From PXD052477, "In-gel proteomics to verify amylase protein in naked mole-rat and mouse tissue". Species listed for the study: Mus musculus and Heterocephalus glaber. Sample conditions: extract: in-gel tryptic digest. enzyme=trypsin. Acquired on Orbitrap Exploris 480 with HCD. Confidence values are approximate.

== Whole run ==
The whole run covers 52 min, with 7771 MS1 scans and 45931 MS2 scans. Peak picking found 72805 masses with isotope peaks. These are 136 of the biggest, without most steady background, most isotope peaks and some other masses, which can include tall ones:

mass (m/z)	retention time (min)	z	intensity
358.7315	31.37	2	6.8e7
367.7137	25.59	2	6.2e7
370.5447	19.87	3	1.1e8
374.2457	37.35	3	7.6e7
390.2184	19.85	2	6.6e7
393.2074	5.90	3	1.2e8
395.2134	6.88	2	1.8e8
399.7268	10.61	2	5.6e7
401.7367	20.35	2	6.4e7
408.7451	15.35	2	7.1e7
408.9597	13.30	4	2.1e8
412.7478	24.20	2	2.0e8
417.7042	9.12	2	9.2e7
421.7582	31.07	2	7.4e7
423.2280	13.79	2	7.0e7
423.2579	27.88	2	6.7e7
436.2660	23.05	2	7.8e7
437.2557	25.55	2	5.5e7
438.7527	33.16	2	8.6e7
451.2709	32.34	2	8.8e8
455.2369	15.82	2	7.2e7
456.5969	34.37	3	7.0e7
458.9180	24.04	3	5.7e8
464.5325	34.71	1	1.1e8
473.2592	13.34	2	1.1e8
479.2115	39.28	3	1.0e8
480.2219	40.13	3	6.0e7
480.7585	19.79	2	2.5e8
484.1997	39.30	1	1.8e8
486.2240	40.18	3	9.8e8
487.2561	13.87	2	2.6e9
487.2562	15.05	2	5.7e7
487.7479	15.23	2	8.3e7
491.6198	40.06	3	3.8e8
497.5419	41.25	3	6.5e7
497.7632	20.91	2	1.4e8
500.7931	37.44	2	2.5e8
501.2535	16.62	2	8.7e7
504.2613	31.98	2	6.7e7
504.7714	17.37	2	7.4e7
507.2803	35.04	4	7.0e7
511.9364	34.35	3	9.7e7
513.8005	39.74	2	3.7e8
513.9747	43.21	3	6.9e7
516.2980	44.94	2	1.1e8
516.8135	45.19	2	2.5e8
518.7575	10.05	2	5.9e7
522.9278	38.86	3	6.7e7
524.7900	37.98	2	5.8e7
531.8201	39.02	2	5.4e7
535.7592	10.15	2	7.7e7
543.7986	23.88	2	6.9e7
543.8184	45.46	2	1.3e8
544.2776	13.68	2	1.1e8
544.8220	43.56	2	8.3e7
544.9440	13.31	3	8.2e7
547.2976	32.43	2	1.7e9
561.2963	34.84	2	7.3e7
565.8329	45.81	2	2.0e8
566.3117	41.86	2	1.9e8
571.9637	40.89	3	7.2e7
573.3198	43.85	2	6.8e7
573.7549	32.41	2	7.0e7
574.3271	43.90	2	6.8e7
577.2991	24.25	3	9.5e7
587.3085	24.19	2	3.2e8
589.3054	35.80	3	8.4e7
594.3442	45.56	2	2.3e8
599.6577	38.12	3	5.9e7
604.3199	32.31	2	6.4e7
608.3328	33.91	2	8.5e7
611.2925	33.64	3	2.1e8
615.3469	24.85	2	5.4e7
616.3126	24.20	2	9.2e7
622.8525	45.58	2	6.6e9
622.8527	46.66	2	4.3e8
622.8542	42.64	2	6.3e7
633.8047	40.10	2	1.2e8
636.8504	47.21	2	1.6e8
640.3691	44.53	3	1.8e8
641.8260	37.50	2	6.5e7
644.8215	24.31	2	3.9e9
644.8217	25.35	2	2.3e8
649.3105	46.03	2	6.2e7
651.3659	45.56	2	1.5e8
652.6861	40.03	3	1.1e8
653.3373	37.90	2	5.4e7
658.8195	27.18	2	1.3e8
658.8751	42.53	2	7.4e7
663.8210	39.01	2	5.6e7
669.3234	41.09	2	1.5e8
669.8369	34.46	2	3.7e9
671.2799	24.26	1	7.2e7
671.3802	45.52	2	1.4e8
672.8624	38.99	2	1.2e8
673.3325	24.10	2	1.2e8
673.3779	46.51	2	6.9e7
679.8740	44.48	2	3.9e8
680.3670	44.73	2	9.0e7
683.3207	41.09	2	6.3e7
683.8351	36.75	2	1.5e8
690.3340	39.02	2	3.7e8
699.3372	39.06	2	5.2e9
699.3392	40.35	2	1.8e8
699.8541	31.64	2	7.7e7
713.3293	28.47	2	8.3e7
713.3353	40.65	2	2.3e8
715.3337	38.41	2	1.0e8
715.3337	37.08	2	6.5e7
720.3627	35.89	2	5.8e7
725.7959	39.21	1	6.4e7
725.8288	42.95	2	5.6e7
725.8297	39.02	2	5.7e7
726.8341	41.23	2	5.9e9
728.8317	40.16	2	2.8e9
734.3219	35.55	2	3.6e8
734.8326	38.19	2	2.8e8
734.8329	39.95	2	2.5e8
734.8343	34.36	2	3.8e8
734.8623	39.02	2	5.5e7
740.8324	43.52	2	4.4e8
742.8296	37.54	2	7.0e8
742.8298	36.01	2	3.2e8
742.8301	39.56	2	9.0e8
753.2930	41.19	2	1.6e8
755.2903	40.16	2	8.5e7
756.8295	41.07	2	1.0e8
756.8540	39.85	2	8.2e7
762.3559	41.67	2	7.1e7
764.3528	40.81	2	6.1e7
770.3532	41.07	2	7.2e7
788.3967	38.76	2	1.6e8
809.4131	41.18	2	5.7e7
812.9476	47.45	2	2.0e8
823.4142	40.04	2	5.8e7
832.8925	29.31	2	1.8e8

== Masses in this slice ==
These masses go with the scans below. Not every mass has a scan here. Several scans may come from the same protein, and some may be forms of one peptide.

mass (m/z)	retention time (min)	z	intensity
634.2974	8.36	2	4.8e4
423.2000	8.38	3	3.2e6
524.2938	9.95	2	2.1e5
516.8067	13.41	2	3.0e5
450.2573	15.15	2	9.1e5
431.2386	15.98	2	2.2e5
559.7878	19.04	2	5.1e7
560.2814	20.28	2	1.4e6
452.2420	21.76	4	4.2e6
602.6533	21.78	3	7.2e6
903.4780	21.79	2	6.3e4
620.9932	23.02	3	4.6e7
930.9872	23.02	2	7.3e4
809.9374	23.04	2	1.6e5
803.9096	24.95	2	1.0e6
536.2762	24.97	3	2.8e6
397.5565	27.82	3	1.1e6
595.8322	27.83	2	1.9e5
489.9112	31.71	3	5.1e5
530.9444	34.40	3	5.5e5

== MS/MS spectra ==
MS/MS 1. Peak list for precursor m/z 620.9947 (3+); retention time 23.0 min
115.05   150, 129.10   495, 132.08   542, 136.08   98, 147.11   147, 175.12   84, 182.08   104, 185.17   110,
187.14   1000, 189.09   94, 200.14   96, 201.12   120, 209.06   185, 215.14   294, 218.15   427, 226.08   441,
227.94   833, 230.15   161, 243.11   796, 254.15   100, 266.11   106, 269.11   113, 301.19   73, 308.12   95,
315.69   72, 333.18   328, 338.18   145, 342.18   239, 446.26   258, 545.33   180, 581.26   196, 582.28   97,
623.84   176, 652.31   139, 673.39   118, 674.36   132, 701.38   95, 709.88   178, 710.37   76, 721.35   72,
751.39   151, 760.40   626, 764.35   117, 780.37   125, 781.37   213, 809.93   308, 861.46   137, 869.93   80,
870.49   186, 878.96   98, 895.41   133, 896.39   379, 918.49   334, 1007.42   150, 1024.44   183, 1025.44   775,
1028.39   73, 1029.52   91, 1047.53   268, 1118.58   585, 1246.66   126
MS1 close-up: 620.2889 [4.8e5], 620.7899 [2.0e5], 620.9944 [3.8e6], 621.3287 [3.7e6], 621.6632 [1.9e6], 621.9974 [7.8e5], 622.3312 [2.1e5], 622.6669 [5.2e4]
Annotated peaks:
ion	m/z
y1	147.11
y2	218.15
y3	333.18
y4	446.26
y5	545.33
y6	673.39
y9	918.49
y10	1047.53
y11	1118.58
y12	1246.66
y12++	623.84
y13++	674.36
y14++	709.88
y15++	760.40
y16++	809.93
b2	243.11
b3	342.18
y1-H2O	129.10
y2-H2O	200.14
y2-NH3	201.12
y10-H2O	1029.52
y15-H2O++	751.39
b2-NH3	226.08
int ST	189.09
int TK	230.15
int ATK	301.19
Top hit: NQVTATKAEGSTQVIDAK, 0.99

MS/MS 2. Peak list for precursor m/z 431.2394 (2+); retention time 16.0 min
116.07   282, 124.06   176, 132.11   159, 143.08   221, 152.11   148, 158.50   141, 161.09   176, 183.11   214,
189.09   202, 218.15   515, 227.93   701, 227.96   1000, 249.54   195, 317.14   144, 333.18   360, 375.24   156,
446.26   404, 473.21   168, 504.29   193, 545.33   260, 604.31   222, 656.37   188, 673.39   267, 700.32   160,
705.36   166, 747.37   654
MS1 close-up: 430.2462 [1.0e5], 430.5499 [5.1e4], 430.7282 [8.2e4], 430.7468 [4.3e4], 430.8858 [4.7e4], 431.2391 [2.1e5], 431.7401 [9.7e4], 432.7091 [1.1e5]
Compared with scan 1, this peptide measures about 999.50 Da lighter. Shared peaks include scan 1's y2, y3, y4, y5 and y6.
Annotated peaks:
ion	m/z
y2	218.15
y3	333.18
y4	446.26
y5	545.33
y6	673.39
b2	189.09
b3	317.14
a2	161.09
Top hit: STQVIDAK, 0.99

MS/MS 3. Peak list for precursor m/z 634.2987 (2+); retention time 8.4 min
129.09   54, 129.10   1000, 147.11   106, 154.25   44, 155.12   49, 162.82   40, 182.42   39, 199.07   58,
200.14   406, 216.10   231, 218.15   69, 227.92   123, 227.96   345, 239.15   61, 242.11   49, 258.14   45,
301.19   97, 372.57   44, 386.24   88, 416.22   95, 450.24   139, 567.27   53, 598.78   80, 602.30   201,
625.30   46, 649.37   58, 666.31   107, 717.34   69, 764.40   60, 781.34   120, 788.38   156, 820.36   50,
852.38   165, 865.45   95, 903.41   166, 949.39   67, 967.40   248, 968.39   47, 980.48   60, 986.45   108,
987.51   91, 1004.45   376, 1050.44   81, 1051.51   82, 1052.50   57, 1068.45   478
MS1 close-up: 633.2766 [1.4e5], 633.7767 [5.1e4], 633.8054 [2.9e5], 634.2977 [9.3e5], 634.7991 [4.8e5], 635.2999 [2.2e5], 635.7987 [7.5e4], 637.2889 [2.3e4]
Annotated peaks:
ion	m/z
y1	147.11
y4	450.24
y6	666.31
y7	781.34
y8	852.38
y9	967.40
y10	1068.45
y11++	598.78
b2	200.14
b3	301.19
b4	416.22
y1-H2O	129.10
y4-CH4SO	386.24
y8-CH4SO	788.38
y9-CH4SO	903.41
y9-H2O	949.39
y10-CH4SO	1004.45
y10-H2O	1050.44
p-CH4SO++	602.30
Top hit: AKTN(deam)ADTDGM(ox)VK, 0.99

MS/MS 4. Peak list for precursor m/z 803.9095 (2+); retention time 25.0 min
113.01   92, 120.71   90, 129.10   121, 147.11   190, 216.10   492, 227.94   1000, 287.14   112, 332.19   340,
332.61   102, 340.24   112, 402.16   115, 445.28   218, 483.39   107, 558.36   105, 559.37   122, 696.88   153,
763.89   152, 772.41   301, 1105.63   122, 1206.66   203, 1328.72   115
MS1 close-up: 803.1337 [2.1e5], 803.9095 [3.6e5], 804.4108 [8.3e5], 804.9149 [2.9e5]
Annotated peaks:
ion	m/z
y1	147.11
y3	332.19
y4	445.28
y5	558.36
b2	216.10
b3	287.14
b4	402.16
y1-H2O	129.10
Top hit: TNADTDGM(ox)VKIIGQK, 0.99

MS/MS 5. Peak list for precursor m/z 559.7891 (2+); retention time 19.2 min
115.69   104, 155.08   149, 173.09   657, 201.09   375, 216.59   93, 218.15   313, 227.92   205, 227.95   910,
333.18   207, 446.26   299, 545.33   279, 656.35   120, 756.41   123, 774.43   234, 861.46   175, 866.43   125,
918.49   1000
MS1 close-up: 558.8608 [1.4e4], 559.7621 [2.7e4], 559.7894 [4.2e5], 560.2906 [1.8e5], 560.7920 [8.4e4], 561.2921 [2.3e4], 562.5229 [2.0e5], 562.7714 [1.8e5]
Compared with scan 2, this peptide measures about 257.10 Da heavier. The peaks in common include that scan's y2, y3, y4 and y5.
Annotated peaks:
ion	m/z
y2	218.15
y3	333.18
y4	446.26
y5	545.33
y7	774.43
y8	861.46
y9	918.49
b2	201.09
a2	173.09
Top hit: AEGSTQVIDAK, 0.99

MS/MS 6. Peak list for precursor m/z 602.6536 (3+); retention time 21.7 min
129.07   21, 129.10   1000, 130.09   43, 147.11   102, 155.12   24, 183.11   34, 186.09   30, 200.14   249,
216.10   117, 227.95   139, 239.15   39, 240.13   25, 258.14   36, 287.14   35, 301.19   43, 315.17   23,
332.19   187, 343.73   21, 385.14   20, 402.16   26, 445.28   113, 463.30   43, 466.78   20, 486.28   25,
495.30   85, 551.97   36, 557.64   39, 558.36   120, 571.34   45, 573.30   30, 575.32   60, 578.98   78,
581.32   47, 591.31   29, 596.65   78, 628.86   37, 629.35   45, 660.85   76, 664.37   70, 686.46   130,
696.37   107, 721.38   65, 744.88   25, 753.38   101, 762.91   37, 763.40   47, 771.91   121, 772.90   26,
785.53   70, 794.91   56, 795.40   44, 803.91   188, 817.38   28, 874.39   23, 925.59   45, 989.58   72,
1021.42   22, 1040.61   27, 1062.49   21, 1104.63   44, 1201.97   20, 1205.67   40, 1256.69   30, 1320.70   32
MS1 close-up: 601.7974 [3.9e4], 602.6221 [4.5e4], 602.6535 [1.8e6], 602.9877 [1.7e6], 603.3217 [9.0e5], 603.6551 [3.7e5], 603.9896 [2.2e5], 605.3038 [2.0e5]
Against scan 4, this peptide measures about 199.13 Da heavier. The peaks in common include scan 4's y1, y3, y4 and y5. Moved by the same mass: scan 4's b3 to 486.28 (b5 here).
Annotated peaks:
ion	m/z
y1	147.11
y3	332.19
y4	445.28
y5	558.36
y6	686.46
y6++	343.73
y7	785.53
y8++	466.78
y9	989.58
y9++	495.30
y10	1104.63
y11	1205.67
y12	1320.70
y12++	660.85
y13++	696.37
y14++	753.38
y15++	803.91
y16+++	578.98
b2	200.14
b3	301.19
b5	486.28
b8	817.38
b9	874.39
b10	1021.42
y1-H2O	129.10
y1-NH3	130.09
y2-NH3	258.14
y3-NH3	315.17
y9-CH4SO	925.59
y9-CH4SO++	463.30
y10-CH4SO	1040.61
y12-CH4SO	1256.69
y13-CH4SO++	664.37
y14-CH4SO++	721.38
y14-NH3++	744.88
y15-CH4SO++	771.91
y15-H2O++	794.91
y15-NH3++	795.40
b2-NH3	183.11
p-CH4SO+++	581.32
p-H2O+++	596.65
int NA	186.09
int TN	216.10
int TNA	287.14
int TNAD	402.16
Top hit: AKTNADTDGM(ox)VKIIGQK, 0.99

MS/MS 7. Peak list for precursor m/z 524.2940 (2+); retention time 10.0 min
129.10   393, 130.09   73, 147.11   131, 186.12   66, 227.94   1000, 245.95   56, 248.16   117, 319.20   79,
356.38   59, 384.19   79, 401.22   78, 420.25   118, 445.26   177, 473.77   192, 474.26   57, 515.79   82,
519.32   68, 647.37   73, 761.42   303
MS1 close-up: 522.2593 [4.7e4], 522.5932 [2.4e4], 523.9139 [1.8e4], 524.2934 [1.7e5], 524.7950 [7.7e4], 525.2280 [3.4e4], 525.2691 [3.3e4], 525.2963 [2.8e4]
Annotated peaks:
ion	m/z
y1	147.11
y2	248.16
y3	319.20
y4	420.25
y5	519.32
y6	647.37
y7	761.42
y8++	445.26
y9++	473.77
b4	401.22
y1-H2O	129.10
y1-NH3	130.09
b4-NH3	384.19
p-NH3++	515.79
int GK	186.12
Top hit: TGKNQVTATK, 0.99

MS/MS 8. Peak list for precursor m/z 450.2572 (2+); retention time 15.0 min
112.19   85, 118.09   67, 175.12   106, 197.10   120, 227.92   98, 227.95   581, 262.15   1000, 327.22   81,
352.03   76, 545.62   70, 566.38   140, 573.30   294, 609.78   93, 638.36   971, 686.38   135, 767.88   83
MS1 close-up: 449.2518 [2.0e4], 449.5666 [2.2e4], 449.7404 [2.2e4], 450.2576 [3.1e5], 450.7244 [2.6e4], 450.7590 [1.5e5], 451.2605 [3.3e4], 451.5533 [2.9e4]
Annotated peaks:
ion	m/z
y1	175.12
y2	262.15
y5	573.30
y6	686.38
b3	327.22
b6	638.36
b2-NH3	197.10
Top hit: GRIPVN(deam)SR, 0.99

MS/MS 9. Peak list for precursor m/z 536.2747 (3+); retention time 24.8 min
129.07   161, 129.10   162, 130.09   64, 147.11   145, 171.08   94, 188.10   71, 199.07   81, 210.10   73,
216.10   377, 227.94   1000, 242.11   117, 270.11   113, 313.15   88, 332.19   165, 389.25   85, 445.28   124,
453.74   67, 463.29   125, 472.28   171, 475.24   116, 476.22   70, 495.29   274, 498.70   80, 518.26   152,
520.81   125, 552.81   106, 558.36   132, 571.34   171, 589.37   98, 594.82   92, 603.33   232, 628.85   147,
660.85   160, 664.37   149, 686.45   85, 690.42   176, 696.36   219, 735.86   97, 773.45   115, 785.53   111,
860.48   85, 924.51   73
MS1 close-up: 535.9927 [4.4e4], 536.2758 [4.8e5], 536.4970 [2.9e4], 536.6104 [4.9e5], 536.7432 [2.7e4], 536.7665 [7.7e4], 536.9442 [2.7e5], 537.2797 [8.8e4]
Same neutral mass as scan 4, at another charge and at about the same time. Recurring here: that scan's b2, y1, y3, y4 and y5.
Annotated peaks:
ion	m/z
y1	147.11
y3	332.19
y4	445.28
y5	558.36
y7	785.53
y9++	495.29
y10++	552.81
y11++	603.33
y12++	660.85
y13++	696.36
b2	216.10
y1-H2O	129.10
y1-NH3	130.09
y9-CH4SO++	463.29
y10-CH4SO++	520.81
y11-CH4SO++	571.34
y11-NH3++	594.82
y12-CH4SO++	628.85
y13-CH4SO++	664.37
b2-NH3	199.07
b3-NH3	270.11
a2	188.10
Top hit: TNADTDGM(ox)VKIIGQK, 0.99

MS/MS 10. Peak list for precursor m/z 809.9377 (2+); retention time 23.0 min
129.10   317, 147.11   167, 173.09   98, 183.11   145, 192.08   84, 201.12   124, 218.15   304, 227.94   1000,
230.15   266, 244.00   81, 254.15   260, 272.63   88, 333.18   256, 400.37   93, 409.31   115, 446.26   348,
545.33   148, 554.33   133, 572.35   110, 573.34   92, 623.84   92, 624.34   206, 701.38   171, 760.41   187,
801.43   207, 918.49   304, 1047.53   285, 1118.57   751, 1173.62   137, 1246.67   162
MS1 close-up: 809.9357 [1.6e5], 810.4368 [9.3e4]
Compared with scan 1, the neutral mass is about 242.10 Da lighter. The two peak together, so the shorter may have broken off the longer in the ion source. Shared peaks include scan 1's y4, y5, y9, y10, y11, y12, y12++ and y15++.
Annotated peaks:
ion	m/z
y1	147.11
y2	218.15
y3	333.18
y4	446.26
y5	545.33
y9	918.49
y10	1047.53
y11	1118.57
y12	1246.67
y12++	623.84
y15++	760.41
b2	201.12
b6	572.35
b7	701.38
b12	1173.62
y1-H2O	129.10
b2-H2O	183.11
b3-H2O	254.15
b6-H2O	554.33
p-NH3++	801.43
int TA	173.09
int TK	230.15
Top hit: VTATKAEGSTQVIDAK, 0.99

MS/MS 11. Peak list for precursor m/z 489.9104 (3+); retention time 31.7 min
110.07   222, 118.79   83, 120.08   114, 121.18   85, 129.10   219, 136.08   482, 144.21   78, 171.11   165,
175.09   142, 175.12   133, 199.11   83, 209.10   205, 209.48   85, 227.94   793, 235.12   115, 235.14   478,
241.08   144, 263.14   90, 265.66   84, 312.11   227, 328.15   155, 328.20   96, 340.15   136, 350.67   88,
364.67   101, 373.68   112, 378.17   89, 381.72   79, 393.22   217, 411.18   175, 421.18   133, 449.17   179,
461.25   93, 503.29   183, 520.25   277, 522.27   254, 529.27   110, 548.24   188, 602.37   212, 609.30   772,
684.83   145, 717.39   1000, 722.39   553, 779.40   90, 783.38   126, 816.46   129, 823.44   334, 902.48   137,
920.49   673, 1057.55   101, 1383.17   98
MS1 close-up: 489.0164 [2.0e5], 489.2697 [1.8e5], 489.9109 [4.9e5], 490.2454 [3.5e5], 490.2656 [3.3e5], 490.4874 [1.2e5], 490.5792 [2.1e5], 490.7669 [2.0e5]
Annotated peaks:
ion	m/z
y1	175.12
y3	393.22
y4	522.27
y5	609.30
y6	722.39
y7	823.44
y8	920.49
y9	1057.55
y9++	529.27
y12++	684.83
b3	340.15
b4	411.18
b5	548.24
b7++	373.68
y8-H2O	902.48
b7-H2O++	364.67
a2	175.09
a5	520.25
int PT-CO	171.11
int PT	199.11
int HA	209.10
int HP	235.12
int CH	241.08
int CHA	312.11
immonium H	110.07
immonium F	120.08
Top hit: VCHAHPTLSEAFR, 0.99

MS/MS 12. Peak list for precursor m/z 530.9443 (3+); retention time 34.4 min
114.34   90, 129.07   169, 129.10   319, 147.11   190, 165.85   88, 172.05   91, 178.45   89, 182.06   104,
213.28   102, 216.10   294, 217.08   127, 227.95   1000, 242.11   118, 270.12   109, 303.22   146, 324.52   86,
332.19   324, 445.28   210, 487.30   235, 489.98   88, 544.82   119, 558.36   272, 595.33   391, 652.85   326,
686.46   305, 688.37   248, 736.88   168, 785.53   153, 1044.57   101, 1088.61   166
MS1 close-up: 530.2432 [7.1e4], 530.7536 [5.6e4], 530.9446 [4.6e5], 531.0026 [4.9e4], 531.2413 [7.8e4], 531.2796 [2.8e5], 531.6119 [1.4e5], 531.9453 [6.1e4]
Compared with scan 9, the neutral mass is about 15.99 Da lighter. Recurring here: scan 9's b2, y1, y3, y4, y5 and y7. Shifted by that mass, divided by the ion's charge: that scan's y9++ to 487.30, y10++ to 544.82, y11++ to 595.33, y12++ to 652.85, y13++ to 688.37.
Annotated peaks:
ion	m/z
y1	147.11
y3	332.19
y4	445.28
y5	558.36
y6	686.46
y7	785.53
y9++	487.30
y10	1088.61
y10++	544.82
y11++	595.33
y12++	652.85
y13++	688.37
b2	216.10
y1-H2O	129.10
int DT	217.08
Top hit: TNADTDGMVKIIGQK, 0.99

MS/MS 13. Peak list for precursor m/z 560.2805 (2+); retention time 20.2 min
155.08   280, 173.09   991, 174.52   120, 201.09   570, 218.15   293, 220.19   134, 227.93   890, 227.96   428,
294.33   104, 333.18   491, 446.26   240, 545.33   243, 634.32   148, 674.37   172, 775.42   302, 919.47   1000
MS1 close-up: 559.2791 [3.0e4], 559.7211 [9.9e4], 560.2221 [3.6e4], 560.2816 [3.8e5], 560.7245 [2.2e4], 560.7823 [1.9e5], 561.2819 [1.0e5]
Compared with scan 5, the neutral mass is about 0.98 Da heavier. Shared peaks include scan 5's b2, y2, y3, y4 and y5. Shifted by that mass: that scan's y7 to 775.42, y9 to 919.47.
Annotated peaks:
ion	m/z
y2	218.15
y3	333.18
y4	446.26
y5	545.33
y6	674.37
y7	775.42
y9	919.47
b2	201.09
a2	173.09
Top hit: AEGSTQ(deam)VIDAK, 0.99

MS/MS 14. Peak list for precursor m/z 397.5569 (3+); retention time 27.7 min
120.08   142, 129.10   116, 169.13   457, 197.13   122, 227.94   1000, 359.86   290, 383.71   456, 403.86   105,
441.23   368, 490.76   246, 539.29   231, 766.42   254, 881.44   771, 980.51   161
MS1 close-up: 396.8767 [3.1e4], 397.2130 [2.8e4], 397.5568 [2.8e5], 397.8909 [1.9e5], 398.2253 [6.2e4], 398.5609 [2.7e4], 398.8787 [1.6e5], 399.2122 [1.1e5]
Annotated peaks:
ion	m/z
y6	766.42
y6++	383.71
y7	881.44
y7++	441.23
y8	980.51
y8++	490.76
y9++	539.29
y9+++	359.86
y1-H2O	129.10
immonium F	120.08
Top hit: IPVN(deam)SRFQTK, 0.90

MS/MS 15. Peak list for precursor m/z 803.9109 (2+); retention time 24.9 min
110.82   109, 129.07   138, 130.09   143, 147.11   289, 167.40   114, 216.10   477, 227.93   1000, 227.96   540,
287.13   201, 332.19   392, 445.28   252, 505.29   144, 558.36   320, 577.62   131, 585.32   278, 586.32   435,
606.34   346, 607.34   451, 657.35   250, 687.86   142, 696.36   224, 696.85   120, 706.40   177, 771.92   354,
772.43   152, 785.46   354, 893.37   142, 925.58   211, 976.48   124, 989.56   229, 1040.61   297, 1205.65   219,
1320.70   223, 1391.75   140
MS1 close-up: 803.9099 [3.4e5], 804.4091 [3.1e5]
Same precursor as scan 4 and at about the same time. Shared peaks include scan 4's b2, b3, y1, y3, y4 and y5.
Annotated peaks:
ion	m/z
y1	147.11
y3	332.19
y4	445.28
y5	558.36
y11	1205.65
y12	1320.70
y13++	696.36
b2	216.10
b3	287.13
y1-NH3	130.09
y9-CH4SO	925.58
y10-CH4SO	1040.61
y13-NH3++	687.86
p-CH4SO++	771.92
Top hit: TNADTDGM(ox)VKIIGQK, 0.99

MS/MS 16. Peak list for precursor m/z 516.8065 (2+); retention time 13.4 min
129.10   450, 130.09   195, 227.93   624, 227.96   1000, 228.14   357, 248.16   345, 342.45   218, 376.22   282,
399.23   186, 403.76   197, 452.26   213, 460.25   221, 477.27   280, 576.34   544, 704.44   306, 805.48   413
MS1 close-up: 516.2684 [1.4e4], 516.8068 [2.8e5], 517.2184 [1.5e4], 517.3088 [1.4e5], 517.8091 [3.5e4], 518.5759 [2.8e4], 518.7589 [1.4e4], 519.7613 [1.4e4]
Annotated peaks:
ion	m/z
y2	248.16
y4	376.22
y5	477.27
y6	576.34
y7	704.44
y8	805.48
b2	228.14
y1-H2O	129.10
y1-NH3	130.09
Top hit: LNTKVTGATK, 0.99

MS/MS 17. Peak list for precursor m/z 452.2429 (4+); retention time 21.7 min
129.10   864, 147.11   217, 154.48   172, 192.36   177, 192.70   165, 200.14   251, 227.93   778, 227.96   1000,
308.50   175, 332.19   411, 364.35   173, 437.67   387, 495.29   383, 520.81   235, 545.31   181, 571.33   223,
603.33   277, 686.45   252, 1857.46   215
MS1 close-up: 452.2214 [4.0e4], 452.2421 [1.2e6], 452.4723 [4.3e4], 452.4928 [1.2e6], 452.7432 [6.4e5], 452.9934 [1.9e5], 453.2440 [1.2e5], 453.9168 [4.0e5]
The same neutral mass as scan 6, in a different charge state and at about the same time. Recurring here: that scan's b2, y1, y3, y6 and y9++.
Annotated peaks:
ion	m/z
y1	147.11
y3	332.19
y6	686.45
y9++	495.29
y11++	603.33
b2	200.14
y1-H2O	129.10
y11-CH4SO++	571.33
Top hit: AKTNADTDGM(ox)VKIIGQK, 0.90

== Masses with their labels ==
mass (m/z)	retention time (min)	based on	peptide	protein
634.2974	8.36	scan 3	AKTN(deam)ADTDGM(ox)VK	DLD
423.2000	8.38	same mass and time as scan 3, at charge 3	AKTN(deam)ADTDGM(ox)VK	DLD
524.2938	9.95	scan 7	TGKNQVTATK	DLD
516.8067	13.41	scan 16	LNTKVTGATK	DLD
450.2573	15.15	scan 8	GRIPVN(deam)SR	DLD
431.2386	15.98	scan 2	STQVIDAK	DLD
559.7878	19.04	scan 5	AEGSTQVIDAK	DLD
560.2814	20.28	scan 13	AEGSTQ(deam)VIDAK	DLD
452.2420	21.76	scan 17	AKTNADTDGM(ox)VKIIGQK	DLD
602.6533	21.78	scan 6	AKTNADTDGM(ox)VKIIGQK	DLD
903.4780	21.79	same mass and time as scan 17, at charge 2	AKTNADTDGM(ox)VKIIGQK	DLD
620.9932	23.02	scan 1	NQVTATKAEGSTQVIDAK	DLD
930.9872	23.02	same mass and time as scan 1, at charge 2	NQVTATKAEGSTQVIDAK	DLD
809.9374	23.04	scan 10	VTATKAEGSTQVIDAK	DLD
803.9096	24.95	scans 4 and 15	TNADTDGM(ox)VKIIGQK	DLD
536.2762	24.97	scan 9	TNADTDGM(ox)VKIIGQK	DLD
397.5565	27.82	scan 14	IPVN(deam)SRFQTK	DLD
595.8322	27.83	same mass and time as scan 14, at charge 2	IPVN(deam)SRFQTK	DLD
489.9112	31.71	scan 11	VCHAHPTLSEAFR	DLD
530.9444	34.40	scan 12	TNADTDGMVKIIGQK	DLD

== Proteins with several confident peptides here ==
- Scans 1, 2, 3, 4, 5, 6, 7, 8, 9, 10, 11, 12, 13, 14, 15, 16 and 17: 12 peptides of Dihydrolipoyl dehydrogenase (DLD, G5C2C6, Heterocephalus glaber). These scans cover residues 157-177, 274-283, 335-346, 429-445 and 483-495 of its 509 residues.